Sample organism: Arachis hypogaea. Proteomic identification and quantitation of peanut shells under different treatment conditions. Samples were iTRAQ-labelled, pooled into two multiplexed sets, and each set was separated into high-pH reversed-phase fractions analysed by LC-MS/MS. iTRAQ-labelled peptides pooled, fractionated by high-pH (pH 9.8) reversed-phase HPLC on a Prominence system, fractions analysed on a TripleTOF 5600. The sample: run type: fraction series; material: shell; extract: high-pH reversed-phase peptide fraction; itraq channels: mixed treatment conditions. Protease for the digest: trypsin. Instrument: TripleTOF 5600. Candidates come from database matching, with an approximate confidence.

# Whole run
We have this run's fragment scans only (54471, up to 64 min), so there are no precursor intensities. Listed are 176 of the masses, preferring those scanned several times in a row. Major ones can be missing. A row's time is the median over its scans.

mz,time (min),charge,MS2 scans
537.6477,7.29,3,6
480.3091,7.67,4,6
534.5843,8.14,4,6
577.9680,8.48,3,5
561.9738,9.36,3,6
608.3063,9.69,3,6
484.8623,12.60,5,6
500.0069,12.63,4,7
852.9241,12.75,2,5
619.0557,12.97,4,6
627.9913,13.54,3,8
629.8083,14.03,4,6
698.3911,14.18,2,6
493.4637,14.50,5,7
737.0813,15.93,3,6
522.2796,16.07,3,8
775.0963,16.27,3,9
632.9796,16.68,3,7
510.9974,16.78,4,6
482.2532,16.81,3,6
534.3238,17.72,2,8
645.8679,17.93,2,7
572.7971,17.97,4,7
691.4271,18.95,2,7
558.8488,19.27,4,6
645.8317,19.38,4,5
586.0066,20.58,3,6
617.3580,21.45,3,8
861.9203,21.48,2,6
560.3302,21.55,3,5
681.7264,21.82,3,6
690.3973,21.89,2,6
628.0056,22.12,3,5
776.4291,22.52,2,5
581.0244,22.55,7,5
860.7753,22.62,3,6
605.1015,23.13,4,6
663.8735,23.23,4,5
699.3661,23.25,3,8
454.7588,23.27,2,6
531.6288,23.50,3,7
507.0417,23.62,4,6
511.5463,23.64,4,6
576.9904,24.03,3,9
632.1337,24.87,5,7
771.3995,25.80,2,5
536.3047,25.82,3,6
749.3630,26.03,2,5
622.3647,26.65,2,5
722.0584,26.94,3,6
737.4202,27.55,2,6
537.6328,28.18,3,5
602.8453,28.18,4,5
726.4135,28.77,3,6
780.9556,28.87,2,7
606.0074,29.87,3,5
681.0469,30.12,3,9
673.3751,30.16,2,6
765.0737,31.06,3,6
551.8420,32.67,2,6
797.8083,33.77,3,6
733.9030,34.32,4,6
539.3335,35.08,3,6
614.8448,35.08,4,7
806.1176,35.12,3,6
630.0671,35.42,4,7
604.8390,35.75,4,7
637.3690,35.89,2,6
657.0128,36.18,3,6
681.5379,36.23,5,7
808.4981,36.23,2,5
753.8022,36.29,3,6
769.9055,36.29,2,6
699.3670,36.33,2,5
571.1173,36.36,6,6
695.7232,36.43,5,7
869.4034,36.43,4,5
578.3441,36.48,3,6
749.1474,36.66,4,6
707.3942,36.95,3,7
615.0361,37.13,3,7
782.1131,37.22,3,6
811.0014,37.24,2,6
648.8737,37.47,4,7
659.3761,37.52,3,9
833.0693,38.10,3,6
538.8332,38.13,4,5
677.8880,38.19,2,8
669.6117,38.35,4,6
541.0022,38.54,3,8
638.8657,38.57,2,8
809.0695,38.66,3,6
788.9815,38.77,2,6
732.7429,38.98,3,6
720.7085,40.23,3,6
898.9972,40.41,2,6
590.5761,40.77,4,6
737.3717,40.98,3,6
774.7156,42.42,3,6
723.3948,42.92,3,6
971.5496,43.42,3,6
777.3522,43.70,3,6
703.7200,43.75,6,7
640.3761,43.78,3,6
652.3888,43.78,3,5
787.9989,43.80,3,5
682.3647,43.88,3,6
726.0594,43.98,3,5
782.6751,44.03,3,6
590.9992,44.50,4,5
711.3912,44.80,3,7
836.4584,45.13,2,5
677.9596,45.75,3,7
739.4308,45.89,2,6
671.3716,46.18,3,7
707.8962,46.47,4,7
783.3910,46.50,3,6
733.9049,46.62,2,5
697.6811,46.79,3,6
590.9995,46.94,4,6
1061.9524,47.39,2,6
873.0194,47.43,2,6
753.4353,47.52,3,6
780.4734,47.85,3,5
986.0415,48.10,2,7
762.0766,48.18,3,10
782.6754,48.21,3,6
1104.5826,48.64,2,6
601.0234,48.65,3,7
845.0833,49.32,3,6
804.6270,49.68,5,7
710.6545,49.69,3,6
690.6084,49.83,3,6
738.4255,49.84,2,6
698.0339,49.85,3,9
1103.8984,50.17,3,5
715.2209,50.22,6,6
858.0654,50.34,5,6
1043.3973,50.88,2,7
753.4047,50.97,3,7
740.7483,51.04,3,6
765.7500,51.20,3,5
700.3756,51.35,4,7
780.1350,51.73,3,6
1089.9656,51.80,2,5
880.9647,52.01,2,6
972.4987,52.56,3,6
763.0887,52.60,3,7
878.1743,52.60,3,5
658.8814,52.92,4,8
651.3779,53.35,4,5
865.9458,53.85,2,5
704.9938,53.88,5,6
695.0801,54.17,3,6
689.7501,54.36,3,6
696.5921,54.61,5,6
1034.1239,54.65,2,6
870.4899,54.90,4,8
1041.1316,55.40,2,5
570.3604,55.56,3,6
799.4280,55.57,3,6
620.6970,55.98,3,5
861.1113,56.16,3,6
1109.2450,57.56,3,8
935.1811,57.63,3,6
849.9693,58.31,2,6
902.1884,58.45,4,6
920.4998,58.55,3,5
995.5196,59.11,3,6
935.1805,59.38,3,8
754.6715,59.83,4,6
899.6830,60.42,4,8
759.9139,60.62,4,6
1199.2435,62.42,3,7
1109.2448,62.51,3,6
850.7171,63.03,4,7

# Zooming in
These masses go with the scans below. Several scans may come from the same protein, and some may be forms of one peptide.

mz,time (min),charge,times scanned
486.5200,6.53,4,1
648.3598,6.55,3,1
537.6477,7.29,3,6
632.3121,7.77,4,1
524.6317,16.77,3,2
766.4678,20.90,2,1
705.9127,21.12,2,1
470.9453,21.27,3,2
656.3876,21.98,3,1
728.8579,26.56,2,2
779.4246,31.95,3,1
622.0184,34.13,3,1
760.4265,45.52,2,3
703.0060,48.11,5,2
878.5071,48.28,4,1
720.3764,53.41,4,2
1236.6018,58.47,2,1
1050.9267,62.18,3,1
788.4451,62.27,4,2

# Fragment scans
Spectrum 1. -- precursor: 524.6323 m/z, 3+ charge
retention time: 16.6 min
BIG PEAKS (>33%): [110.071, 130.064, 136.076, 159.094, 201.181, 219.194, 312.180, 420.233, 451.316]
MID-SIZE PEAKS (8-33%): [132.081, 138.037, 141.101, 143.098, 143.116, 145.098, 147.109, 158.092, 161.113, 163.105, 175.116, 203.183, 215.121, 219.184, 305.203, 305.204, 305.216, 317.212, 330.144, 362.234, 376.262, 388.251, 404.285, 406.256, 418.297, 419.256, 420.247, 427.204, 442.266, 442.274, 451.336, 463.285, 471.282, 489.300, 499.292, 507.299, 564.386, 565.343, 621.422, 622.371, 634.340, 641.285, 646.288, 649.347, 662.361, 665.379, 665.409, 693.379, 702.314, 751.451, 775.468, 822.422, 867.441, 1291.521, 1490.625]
Best match: (+304.21)-TTWEEGLK(+304.21)
Est. probability: 98%
From: UDP-glucose 4,6-dehydratase (Ahy_A07g037085, A0A445CHU1)
Explained peaks:
451.316,y1
159.094,immonium W
822.422,b4
507.299,b2
489.300,b2-H2O
621.422,y3
693.379,b3
406.256,b1
564.386,y2
665.379,a3

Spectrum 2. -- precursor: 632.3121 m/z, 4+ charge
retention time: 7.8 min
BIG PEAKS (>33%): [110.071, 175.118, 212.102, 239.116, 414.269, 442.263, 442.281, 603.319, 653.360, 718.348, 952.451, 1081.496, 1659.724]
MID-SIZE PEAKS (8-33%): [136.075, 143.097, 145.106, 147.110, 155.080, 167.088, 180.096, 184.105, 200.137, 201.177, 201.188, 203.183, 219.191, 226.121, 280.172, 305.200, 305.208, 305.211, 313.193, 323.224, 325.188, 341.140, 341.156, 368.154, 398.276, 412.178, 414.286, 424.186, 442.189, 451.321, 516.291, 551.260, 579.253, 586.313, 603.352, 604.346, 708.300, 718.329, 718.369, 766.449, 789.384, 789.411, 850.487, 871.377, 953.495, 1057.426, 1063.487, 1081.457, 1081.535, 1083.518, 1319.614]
Best match: (+304.21)-HPNITPGADTHEYAN(+0.98)SNLNR
Est. probability: 98%
From: RRM domain-containing protein (Ahy_B09g099331, A0A444XTG5)
Explained peaks:
603.319,y5
442.263,b1
110.071,immonium H
212.102,internal-PN
653.360,b3
414.269,a1
952.451,y8
239.116,internal-TH
1081.496,y9
718.348,y6
1659.724,y15
175.118,y1
789.384,y7
850.487,b5-NH3
305.211,tag ion
136.075,immonium Y
368.154,internal-THE
1319.614,y11
155.080,internal-PG
325.188,internal-PNI
579.253,internal-PGADTH
1063.487,y9-H2O
516.291,y4
766.449,b4

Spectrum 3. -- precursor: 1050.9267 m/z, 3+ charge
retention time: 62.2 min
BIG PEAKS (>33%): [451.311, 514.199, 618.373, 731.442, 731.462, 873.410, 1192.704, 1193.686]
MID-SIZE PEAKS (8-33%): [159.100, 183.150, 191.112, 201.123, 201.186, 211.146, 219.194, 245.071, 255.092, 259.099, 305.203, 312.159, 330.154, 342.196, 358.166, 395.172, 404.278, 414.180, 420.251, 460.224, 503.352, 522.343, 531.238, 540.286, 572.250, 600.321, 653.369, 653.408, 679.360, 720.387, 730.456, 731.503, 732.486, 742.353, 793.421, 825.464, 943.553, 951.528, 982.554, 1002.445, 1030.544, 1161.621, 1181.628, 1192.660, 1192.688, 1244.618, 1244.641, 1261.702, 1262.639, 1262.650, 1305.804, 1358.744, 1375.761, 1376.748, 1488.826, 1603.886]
Best match: (+304.21)-VVN(+0.98)IPN(+0.98)SMTILDELLPISIEMAK(+304.21)
Est. probability: 99%
From: UDP-glucose 4,6-dehydratase (Ahy_A07g037085, A0A445CHU1)
Explained peaks:
731.462,b4
451.311,y1
618.373,b3
982.554,y6
404.278,b1
943.553,b6
1488.826,b11
503.352,b2
653.408,y3
1358.744,b10-NH3
1161.621,b8
1603.886,b12
1244.641,b9-H2O
1262.650,b9
1375.761,b10
1192.688,y8

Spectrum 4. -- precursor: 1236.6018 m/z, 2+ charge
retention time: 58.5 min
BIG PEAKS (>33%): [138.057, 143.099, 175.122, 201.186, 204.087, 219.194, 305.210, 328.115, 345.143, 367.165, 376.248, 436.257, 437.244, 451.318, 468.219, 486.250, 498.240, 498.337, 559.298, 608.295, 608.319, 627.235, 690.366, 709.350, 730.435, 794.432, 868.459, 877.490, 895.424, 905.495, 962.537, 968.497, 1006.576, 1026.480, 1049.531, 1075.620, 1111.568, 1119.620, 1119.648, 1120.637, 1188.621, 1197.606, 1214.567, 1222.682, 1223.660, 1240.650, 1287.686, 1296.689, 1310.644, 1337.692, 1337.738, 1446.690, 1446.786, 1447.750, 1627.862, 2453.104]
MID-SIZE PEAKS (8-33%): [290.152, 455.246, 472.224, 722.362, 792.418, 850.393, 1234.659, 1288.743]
Best match: (+304.21)-MGDTWMPDDIFEMTPLIR
Est. probability: 99%
From: Cytochrome c oxidase assembly protein COX15 (Ahy_B02g061598, A0A445ALH0)
Explained peaks:
1026.480,b6
895.424,b5
436.257,b1
608.295,b3
175.122,y1
730.435,y6
498.337,y4
709.350,b4
1119.620,y9
1234.659,y10

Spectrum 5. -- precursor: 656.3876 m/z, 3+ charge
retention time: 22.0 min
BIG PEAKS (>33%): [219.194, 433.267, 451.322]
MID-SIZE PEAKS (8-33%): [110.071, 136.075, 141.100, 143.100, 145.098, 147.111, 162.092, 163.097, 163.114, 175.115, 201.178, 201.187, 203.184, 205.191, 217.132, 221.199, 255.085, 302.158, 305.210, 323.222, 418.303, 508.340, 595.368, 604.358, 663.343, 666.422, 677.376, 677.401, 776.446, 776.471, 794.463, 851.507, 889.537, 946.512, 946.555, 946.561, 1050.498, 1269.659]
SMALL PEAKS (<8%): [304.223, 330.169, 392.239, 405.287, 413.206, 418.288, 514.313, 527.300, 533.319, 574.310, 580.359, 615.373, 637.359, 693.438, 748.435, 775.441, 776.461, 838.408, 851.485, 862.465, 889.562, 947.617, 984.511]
Best match: (+304.21)-QPFVIGVAGGAASGK(+304.21)
Est. probability: 99%
From: a variant or close relative of Uridine kinase (Ahy_B07g088849, A0A444YFN3)
Explained peaks:
433.267,b1
451.322,y1
677.401,b3
946.561,b6
595.368,y3
305.210,tag ion
508.340,y2
666.422,y4
889.537,b5
794.463,y6
776.461,b4
851.485,y7

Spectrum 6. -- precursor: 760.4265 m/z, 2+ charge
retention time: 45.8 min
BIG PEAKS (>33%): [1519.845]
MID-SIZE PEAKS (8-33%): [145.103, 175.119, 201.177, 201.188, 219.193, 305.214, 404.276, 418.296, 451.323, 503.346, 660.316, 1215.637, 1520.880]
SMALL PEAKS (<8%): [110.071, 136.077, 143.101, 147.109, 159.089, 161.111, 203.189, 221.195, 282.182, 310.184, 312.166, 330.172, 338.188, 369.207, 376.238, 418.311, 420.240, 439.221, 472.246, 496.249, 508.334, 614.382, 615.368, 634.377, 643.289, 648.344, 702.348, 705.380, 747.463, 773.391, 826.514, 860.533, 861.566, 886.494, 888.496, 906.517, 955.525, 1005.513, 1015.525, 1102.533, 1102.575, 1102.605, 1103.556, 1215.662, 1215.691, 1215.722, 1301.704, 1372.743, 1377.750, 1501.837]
Best match: (+304.21)-LSELIPC(+57.02)LDR
Est. probability: 99%
From: Methyltransferase (Ahy_B02g058662, A0A445AF18)
Explained peaks:
1519.845,parent
175.119,y1
418.296,b1
660.316,y5
305.214,tag ion
1102.575,y9
747.463,b4
860.533,b5
643.289,y5-NH3
773.391,y6
1015.525,y8
886.494,y7
634.377,b3

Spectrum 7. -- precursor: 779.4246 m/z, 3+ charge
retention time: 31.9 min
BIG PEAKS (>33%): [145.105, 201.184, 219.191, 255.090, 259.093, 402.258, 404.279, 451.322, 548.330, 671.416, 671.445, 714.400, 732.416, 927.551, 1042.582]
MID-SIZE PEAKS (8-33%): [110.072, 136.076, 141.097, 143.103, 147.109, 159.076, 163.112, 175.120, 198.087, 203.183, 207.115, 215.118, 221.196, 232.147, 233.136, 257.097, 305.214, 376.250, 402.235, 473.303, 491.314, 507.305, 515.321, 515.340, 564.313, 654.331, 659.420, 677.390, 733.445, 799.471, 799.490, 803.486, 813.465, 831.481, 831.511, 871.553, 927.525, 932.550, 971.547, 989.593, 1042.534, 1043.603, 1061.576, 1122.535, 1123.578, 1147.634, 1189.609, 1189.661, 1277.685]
Best match: (+304.21)-VSGPSVTGASFN(+0.98)GAQGVLGLGR
Est. probability: 85%
Other candidates: (+304.21)-VSGPSVTGASFNGAQGVLGLGR selected as M+1 (5%)
Deamidation and a 13C precursor both add about 1 Da.
From: Peptidase A1 domain-containing protein (Ahy_A05g022186, A0A445CZT6)
Explained peaks (best match):
404.279,b1
1042.582,y11
671.416,y7
548.330,b3
732.416,b5
714.400,b5-H2O
927.525,y10
175.120,y1
515.321,y5
831.481,b6
813.465,b6-H2O
305.214,tag ion
491.314,b2
971.547,b8-H2O
932.550,b7
1147.634,b10
803.486,a6
799.471,y8
473.303,b2-H2O

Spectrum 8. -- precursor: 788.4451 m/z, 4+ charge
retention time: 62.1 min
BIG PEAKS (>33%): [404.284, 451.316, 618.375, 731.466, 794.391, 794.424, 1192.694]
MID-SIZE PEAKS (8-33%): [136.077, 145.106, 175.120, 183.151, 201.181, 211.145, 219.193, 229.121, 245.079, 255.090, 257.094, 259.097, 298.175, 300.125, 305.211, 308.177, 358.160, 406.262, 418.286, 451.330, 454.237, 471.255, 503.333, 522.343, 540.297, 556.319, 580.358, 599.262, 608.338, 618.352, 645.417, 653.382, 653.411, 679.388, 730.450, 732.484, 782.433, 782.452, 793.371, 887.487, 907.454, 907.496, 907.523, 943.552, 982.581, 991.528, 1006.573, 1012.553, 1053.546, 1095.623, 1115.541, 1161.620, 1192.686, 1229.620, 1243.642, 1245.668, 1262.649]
Same neutral mass as scan 3, in a different charge state and at about the same time. Shared peaks include that scan's b1, b3, b4, b6, b8, b9, y1 and y8.
Best match: (+304.21)-VVN(+0.98)IPN(+0.98)SMTILDELLPISIEMAK(+304.21)
Est. probability: 95%
From: UDP-glucose 4,6-dehydratase (Ahy_A07g037085, A0A445CHU1)
Explained peaks:
618.375,b3
731.466,b4
451.316,y1
1192.694,y8
404.284,b1
305.211,tag ion
358.160,internal-LDE
653.382,y9²⁺
782.433,y4
1012.553,b7-H2O
298.175,internal-PIS
1262.649,b9
943.552,b6
1161.620,b8
1095.623,y7

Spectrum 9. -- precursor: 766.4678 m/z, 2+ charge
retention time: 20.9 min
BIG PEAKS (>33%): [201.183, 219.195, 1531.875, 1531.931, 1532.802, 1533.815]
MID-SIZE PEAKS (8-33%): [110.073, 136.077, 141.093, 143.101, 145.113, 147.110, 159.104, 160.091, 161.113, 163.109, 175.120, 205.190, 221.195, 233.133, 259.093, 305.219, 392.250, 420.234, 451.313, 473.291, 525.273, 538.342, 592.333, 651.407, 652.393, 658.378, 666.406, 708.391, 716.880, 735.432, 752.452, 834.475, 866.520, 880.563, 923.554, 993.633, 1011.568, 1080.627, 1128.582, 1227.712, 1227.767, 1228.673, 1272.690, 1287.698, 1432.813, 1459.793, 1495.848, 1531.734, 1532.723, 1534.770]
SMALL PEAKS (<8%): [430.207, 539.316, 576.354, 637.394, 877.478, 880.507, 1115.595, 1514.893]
Best match: (+304.21)-SFLTIGASK(+304.21)
Est. probability: 90%
From: Peptidase A1 domain-containing protein (Ahy_A05g022186, A0A445CZT6)
Explained peaks:
1531.931,parent
451.313,y1
666.406,y4
652.393,b3
538.342,y2
866.520,b5
735.432,b4-H2O
392.250,b1
993.633,y7
923.554,b6
539.316,b2

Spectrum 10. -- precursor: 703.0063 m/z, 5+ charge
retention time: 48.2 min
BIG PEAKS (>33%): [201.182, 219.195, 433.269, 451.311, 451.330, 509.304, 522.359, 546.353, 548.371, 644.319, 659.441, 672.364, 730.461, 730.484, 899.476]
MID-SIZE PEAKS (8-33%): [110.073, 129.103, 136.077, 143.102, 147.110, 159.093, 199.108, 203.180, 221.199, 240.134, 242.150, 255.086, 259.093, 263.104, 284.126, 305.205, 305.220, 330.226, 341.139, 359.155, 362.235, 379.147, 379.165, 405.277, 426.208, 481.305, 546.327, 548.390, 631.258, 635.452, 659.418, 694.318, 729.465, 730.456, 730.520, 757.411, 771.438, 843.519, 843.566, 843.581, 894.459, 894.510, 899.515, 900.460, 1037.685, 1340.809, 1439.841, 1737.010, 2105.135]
Best match: (+304.21)-GALIAIFDSGVDPAAAGLQVTSDGK(+304.21)PK(+304.21)
Est. probability: 90%
From: Tripeptidyl-peptidase 2 (Ahy_A09g042494, A0A445BG52)
Explained peaks:
546.353,b3
730.484,b5
548.371,y2
433.269,b2
659.441,b4
451.311,y1
843.566,b6
1439.841,y8
362.235,b1
240.134,internal-PAA
1340.809,y7
405.277,a2
284.126,internal-DPA
242.150,internal-AGL
1037.685,y4
359.155,internal-DSGV

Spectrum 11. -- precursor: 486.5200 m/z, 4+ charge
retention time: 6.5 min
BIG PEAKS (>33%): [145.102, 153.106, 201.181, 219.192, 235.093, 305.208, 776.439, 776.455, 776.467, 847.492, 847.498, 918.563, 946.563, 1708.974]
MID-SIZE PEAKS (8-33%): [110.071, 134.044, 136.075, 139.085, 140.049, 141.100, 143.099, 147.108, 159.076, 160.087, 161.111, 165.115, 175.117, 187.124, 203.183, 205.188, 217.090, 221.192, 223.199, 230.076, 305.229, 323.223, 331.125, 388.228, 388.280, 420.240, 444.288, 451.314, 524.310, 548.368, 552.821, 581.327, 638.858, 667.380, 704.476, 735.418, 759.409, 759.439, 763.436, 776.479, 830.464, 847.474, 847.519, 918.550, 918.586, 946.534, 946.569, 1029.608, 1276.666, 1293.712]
Best match: (+304.21)-RVTDAVTGGDK(+304.21)TD
Est. probability: 99%
From: Uncharacterized protein (DS421_19g665770, A0A6B9VBK0)
Explained peaks:
847.492,b5
946.563,b6
235.093,y2
776.455,b4
1708.974,b11
918.563,a6
1276.666,b10
331.125,internal-TGGD
524.310,b7²⁺
1029.608,b7-H2O
134.044,y1
581.327,b9²⁺
830.464,b5-NH3
759.439,b4-NH3
230.076,internal-GGD
552.821,b8²⁺
667.380,y3

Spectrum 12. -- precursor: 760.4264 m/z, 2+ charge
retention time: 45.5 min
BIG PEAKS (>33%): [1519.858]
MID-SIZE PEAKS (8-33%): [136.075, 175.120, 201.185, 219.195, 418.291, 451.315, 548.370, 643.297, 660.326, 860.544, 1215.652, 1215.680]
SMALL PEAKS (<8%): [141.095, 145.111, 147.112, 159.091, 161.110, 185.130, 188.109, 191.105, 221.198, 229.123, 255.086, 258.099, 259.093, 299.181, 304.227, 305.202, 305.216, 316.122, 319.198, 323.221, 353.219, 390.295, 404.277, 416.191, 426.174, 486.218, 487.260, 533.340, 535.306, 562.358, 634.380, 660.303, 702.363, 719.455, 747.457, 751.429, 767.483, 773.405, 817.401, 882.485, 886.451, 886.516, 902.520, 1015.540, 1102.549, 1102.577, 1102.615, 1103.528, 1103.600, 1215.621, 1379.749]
The same precursor as scan 6 and at about the same time. Shared peaks include scan 6's b1, b3, b4, b5, y1, y5, y6 and y8.
Best match: (+304.21)-LSELIPC(+57.02)LDR
Est. probability: 99%
From: Methyltransferase (Ahy_B02g058662, A0A445AF18)
Explained peaks:
1519.858,parent
418.291,b1
860.544,b5
175.120,y1
643.297,y5-NH3
1102.549,y9
305.216,tag ion
634.380,b3
747.457,b4
660.303,y5
773.405,y6
390.295,a1
751.429,parent-H2O²⁺
1015.540,y8

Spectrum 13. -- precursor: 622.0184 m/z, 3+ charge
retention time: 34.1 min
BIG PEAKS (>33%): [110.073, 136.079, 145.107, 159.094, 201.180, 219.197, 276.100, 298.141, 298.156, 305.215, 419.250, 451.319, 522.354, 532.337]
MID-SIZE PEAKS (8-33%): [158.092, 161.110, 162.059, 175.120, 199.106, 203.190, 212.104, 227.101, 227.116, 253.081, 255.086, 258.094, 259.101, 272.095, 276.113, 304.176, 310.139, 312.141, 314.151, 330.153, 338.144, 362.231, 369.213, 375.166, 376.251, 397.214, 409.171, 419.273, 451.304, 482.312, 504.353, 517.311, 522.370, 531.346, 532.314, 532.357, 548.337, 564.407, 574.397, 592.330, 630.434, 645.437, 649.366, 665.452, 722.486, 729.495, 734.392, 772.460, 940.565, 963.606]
Best match: (+304.21)-GGLLVFEYNDK(+304.21) selected as M+1
Est. probability: 35%
Other candidates: (+304.21)-GGLLVFEYN(+0.98)DK(+304.21) (20%)
Deamidation and a 13C precursor both add about 1 Da.
From: Uridine kinase (Ahy_B07g088849, A0A444YFN3), if the peptide is right
Explained peaks (best match):
451.319,y1
419.250,b2
136.079,immonium Y
532.337,b3
548.337,y2-H2O
362.231,b1
645.437,b4
504.353,a3

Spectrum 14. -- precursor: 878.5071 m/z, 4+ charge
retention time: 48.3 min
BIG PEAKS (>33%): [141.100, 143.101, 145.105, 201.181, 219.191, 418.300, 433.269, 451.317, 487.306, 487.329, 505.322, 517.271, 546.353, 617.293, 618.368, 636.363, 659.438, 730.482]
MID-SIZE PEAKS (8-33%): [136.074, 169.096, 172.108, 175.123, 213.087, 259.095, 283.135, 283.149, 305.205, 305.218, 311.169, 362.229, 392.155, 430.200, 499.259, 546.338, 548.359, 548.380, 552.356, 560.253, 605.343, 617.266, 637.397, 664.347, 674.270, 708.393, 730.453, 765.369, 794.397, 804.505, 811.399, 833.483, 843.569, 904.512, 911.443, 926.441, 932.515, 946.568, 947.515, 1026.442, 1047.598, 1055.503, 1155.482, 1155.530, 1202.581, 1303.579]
The same neutral mass as scan 10, at another charge and at about the same time. The peaks in common include that scan's b1, b2, b3, b4, b5, b6, y1 and y2.
Best match: (+304.21)-GALIAIFDSGVDPAAAGLQVTSDGK(+304.21)PK(+304.21)
Est. probability: 90%
From: Tripeptidyl-peptidase 2 (Ahy_A09g042494, A0A445BG52)
Explained peaks:
730.482,b5
659.438,b4
546.353,b3
451.317,y1
433.269,b2
548.380,y2
843.569,b6
362.229,b1

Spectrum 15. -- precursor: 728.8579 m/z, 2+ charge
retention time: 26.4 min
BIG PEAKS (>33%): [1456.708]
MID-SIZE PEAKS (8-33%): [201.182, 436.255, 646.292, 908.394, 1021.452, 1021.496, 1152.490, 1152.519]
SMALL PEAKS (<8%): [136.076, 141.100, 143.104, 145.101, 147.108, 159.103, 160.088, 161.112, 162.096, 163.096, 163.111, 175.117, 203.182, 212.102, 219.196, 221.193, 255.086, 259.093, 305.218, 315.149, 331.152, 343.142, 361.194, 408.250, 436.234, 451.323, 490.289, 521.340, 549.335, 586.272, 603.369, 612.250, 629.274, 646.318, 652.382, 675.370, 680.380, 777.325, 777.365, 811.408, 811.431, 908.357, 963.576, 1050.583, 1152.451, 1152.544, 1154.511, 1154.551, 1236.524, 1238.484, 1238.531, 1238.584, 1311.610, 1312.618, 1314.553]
Best match: (+304.21)-MLMMPGGMER
Est. probability: 99%
From: UDP-glucose 4,6-dehydratase (Ahy_A07g037085, A0A445CHU1)
Explained peaks:
436.255,b1
646.292,y6
908.394,y8
1021.452,y9
549.335,b2
175.117,y1
680.380,b3
629.274,y6-NH3
777.325,y7
811.408,b4
343.142,internal-MPGG
212.102,internal-PGG
652.382,a3
521.340,a2
408.250,a1

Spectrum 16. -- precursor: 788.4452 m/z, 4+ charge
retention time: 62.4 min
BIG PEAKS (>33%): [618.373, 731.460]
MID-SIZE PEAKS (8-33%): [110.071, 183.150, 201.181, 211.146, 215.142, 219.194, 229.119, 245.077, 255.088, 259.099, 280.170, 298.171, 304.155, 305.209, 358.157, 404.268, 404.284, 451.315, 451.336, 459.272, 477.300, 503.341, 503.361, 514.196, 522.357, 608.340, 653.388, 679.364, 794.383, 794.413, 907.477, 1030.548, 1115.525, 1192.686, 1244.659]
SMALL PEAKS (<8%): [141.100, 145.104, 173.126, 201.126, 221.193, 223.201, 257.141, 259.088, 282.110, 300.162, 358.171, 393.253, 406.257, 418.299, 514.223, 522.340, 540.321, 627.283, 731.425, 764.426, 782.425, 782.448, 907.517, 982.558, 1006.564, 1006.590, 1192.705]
Same precursor as scan 8 and at about the same time. Recurring here: scan 8's b1, b3, b4, y1, y4 and y8.
Best match: (+304.21)-VVN(+0.98)IPN(+0.98)SMTILDELLPISIEMAK(+304.21)
Est. probability: 55%
Other candidates: (+304.21)-VVN(+0.98)IPNSMTILDELLPISIEMAK(+304.21) selected as M+1 (30%)
Deamidation and a 13C precursor both add about 1 Da.
From: UDP-glucose 4,6-dehydratase (Ahy_A07g037085, A0A445CHU1)
Explained peaks (best match):
618.373,b3
731.460,b4
451.315,y1
404.284,b1
305.209,tag ion
653.388,y3
522.357,y2
358.157,internal-LDE
1192.686,y8
503.341,b2
1244.659,b9-H2O
982.558,y6
764.426,y4-H2O
782.448,y4

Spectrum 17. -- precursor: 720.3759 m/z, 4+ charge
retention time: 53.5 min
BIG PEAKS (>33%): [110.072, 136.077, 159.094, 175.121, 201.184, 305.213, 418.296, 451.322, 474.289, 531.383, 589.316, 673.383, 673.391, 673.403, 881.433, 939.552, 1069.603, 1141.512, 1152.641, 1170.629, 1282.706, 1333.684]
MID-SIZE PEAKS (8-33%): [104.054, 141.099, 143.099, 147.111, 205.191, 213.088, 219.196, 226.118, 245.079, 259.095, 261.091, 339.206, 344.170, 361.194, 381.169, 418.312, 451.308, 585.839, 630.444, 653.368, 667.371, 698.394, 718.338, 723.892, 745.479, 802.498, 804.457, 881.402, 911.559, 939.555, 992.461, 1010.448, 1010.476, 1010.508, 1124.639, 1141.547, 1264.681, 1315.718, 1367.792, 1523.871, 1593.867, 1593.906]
Best match: (+304.21)-IIVN(+0.98)GHANTGLQTLMEYEDIWR
Est. probability: 99%
From: Protein SIEVE ELEMENT OCCLUSION B (Ahy_B06g084955, A0A444YT49)
Explained peaks:
418.296,b1
136.077,immonium Y
1282.706,b10
589.316,y4
1141.512,y8
474.289,y3
531.383,b2
175.121,y1
110.072,immonium H
305.213,tag ion
159.094,immonium W
344.170,y2-NH3
1264.681,b10-H2O
1010.448,y7
1124.639,b8
911.559,a6
245.079,internal-ED
718.338,y5
802.498,b5
992.461,y7-H2O
630.444,b3
881.402,y6
745.479,b4
104.054,immonium M
1523.871,b12
261.091,internal-ME
939.555,b6
698.394,b11²⁺
361.194,y2

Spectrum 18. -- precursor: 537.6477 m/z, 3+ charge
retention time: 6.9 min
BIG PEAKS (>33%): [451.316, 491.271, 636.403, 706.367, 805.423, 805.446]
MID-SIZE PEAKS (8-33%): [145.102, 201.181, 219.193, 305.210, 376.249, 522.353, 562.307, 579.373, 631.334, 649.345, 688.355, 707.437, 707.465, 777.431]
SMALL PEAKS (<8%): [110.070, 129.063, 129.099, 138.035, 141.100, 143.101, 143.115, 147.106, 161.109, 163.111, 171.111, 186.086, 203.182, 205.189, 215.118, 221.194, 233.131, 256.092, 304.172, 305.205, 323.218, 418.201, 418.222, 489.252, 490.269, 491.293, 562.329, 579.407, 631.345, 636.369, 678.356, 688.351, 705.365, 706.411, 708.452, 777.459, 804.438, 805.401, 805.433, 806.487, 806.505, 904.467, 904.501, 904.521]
Best match: (+304.21)-ADASGVVAGGAK(+304.21)
Est. probability: 99%
From: Uncharacterized protein (DS421_19g665770, A0A6B9VBK0)
Explained peaks:
706.367,b5
636.403,y4
491.271,b2
451.316,y1
376.249,b1
579.373,y3
707.437,y5
688.355,b5-H2O
649.345,b4
631.334,b4-H2O
522.353,y2
305.210,tag ion
562.307,b3
186.086,internal-AGG
904.501,b7
806.505,y6
805.433,b6
171.111,internal-VA

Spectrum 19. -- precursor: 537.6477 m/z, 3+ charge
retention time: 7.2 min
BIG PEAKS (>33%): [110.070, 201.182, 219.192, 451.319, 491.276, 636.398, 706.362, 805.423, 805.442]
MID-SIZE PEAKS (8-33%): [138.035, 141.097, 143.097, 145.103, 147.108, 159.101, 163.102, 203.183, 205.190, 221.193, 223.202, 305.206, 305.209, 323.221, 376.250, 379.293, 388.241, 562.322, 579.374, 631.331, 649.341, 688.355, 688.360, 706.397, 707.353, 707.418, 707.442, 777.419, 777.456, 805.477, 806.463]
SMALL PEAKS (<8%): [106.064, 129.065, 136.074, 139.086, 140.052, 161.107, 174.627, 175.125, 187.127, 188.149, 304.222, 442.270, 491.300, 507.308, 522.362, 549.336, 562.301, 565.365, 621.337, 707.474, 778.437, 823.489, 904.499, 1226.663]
The same precursor as scan 18 and at about the same time. The peaks in common include that scan's b5, b6, b7, y1, y2, y3, y4 and y5.
Best match: (+304.21)-ADASGVVAGGAK(+304.21)
Est. probability: 99%
From: Uncharacterized protein (DS421_19g665770, A0A6B9VBK0)
Explained peaks:
706.362,b5
451.319,y1
636.398,y4
805.442,b6
491.276,b2
376.250,b1
707.442,y5
688.355,b5-H2O
649.341,b4
579.374,y3
562.322,b3
631.331,b4-H2O
904.499,b7
522.362,y2

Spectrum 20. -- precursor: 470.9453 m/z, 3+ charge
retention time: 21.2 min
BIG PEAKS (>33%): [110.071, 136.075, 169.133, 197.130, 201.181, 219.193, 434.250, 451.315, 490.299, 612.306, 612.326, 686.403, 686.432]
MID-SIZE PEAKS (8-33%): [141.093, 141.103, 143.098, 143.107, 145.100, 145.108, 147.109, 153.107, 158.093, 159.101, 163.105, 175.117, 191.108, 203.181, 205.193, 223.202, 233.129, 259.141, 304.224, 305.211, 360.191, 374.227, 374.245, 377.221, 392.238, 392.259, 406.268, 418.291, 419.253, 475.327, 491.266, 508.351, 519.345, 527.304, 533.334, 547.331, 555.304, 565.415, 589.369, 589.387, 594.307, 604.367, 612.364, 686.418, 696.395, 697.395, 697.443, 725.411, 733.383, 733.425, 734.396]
Best match: (+304.21)-SYGLPVITTR
Est. probability: 99%
From: UDP-glucose 4,6-dehydratase (Ahy_A07g037085, A0A445CHU1)
Explained peaks:
490.299,y4
136.075,immonium Y
612.326,b3
589.369,y5
392.238,b1
175.117,y1
305.211,tag ion
377.221,y3
725.411,b4
158.093,y1-NH3
686.418,y6
360.191,y3-NH3
259.141,y2-NH3
527.304,a2
555.304,b2
594.307,b3-H2O

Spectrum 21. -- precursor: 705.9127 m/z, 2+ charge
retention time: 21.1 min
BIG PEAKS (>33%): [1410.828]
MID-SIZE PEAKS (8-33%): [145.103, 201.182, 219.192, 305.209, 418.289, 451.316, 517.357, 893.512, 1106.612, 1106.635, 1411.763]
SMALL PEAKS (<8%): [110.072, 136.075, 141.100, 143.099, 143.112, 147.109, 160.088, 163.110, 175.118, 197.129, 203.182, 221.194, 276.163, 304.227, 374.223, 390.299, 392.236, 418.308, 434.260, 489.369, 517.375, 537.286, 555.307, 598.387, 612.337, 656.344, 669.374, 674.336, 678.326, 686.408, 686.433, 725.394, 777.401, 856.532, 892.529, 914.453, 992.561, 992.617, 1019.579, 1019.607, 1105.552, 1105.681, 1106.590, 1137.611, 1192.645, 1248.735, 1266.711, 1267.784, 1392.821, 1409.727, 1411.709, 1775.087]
The same neutral mass as scan 20, at another charge and at about the same time. Recurring here: scan 20's b2, b3, y1 and y6.
Best match: (+304.21)-SYGLPVITTR
Est. probability: 90%
From: UDP-glucose 4,6-dehydratase (Ahy_A07g037085, A0A445CHU1)
Explained peaks:
1410.828,parent
136.075,immonium Y
175.118,y1
612.337,b3
686.408,y6
1019.579,y9
856.532,y8
555.307,b2
276.163,y2

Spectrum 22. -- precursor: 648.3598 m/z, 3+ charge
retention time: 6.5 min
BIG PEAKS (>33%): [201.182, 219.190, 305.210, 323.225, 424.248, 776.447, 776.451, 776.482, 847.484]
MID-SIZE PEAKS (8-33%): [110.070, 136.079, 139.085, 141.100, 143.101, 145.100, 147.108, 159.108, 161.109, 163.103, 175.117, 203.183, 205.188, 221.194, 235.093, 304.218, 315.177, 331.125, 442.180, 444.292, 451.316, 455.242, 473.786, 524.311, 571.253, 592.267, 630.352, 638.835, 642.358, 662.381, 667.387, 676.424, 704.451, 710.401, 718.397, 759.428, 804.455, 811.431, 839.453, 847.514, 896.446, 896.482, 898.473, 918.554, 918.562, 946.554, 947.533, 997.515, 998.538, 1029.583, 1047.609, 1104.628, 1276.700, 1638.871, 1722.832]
The same neutral mass as scan 11, in a different charge state and at about the same time. Recurring here: scan 11's b4, b5, b6, b7²⁺, y2 and y3.
Best match: (+304.21)-RVTDAVTGGDK(+304.21)TD
Est. probability: 99%
From: Uncharacterized protein (DS421_19g665770, A0A6B9VBK0)
Explained peaks:
776.451,b4
424.248,b5²⁺
847.484,b5
305.210,tag ion
473.786,b6²⁺
638.835,b10²⁺
667.387,y3
1029.583,b7-H2O
896.446,y6
839.453,y5
946.554,b6
918.562,a6
235.093,y2
1104.628,b8
1047.609,b7
331.125,internal-TGGD
997.515,y7
524.311,b7²⁺
1276.700,b10
759.428,b4-NH3
642.358,parent-H2O³⁺

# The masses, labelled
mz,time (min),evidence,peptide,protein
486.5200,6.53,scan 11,(+304.21)-RVTDAVTGGDK(+304.21)TD,Uncharacterized protein (A0A6B9VBK0)
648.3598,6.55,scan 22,(+304.21)-RVTDAVTGGDK(+304.21)TD,Uncharacterized protein (A0A6B9VBK0)
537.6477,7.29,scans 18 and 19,(+304.21)-ADASGVVAGGAK(+304.21),Uncharacterized protein (A0A6B9VBK0)
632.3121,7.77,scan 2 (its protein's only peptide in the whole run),(+304.21)-HPNITPGADTHEYAN(+0.98)SNLNR,RRM domain-containing protein (A0A444XTG5) (rests on one peptide)
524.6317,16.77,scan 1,(+304.21)-TTWEEGLK(+304.21),"UDP-glucose 4,6-dehydratase (A0A445CHU1)"
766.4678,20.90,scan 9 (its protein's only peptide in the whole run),(+304.21)-SFLTIGASK(+304.21),Peptidase A1 domain-containing protein (A0A445CZT6) (rests on one peptide)
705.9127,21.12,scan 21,(+304.21)-SYGLPVITTR,"UDP-glucose 4,6-dehydratase (A0A445CHU1)"
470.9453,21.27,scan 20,(+304.21)-SYGLPVITTR,"UDP-glucose 4,6-dehydratase (A0A445CHU1)"
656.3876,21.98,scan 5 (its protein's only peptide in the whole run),(+304.21)-QPFVIGVAGGAASGK(+304.21),a variant or close relative of Uridine kinase (A0A444YFN3) (rests on one peptide)
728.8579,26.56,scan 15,(+304.21)-MLMMPGGMER,"UDP-glucose 4,6-dehydratase (A0A445CHU1)"
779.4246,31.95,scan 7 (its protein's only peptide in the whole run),(+304.21)-VSGPSVTGASFN(+0.98)GAQGVLGLGR,Peptidase A1 domain-containing protein (A0A445CZT6) (rests on one peptide)
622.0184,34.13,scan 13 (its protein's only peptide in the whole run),(+304.21)-GGLLVFEYNDK(+304.21) selected as M+1 (only a guess),"Uridine kinase (A0A444YFN3), if the peptide is right (rests on one peptide)"
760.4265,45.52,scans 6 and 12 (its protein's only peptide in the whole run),(+304.21)-LSELIPC(+57.02)LDR,Methyltransferase (A0A445AF18) (rests on one peptide)
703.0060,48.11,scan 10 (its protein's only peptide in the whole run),(+304.21)-GALIAIFDSGVDPAAAGLQVTSDGK(+304.21)PK(+304.21),Tripeptidyl-peptidase 2 (A0A445BG52) (rests on one peptide)
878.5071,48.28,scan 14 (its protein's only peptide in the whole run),(+304.21)-GALIAIFDSGVDPAAAGLQVTSDGK(+304.21)PK(+304.21),Tripeptidyl-peptidase 2 (A0A445BG52) (rests on one peptide)
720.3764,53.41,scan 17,(+304.21)-IIVN(+0.98)GHANTGLQTLMEYEDIWR,Protein SIEVE ELEMENT OCCLUSION B (A0A444YT49)
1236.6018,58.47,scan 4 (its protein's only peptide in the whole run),(+304.21)-MGDTWMPDDIFEMTPLIR,Cytochrome c oxidase assembly protein COX15 (A0A445ALH0) (rests on one peptide)
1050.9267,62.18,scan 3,(+304.21)-VVN(+0.98)IPN(+0.98)SMTILDELLPISIEMAK(+304.21),"UDP-glucose 4,6-dehydratase (A0A445CHU1)"
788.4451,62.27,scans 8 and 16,(+304.21)-VVN(+0.98)IPN(+0.98)SMTILDELLPISIEMAK(+304.21),"UDP-glucose 4,6-dehydratase (A0A445CHU1)"

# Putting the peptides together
- Scans 1, 3, 8, 15, 16, 20 and 21: 4 peptides of UDP-glucose 4,6-dehydratase (Ahy_A07g037085, A0A445CHU1). These scans cover residues 188-197, 318-325, 351-360 and 574-596 of its 685 residues.
- Scans 7 and 9: 2 peptides of Peptidase A1 domain-containing protein (Ahy_A05g022186, A0A445CZT6). These scans cover residues 211-232 and 264-272 of its 454 residues.
- Scans 11, 18, 19 and 22: 2 peptides of Uncharacterized protein (DS421_19g665770, A0A6B9VBK0). These scans cover residues 54-65 and 143-155 of its 155 residues.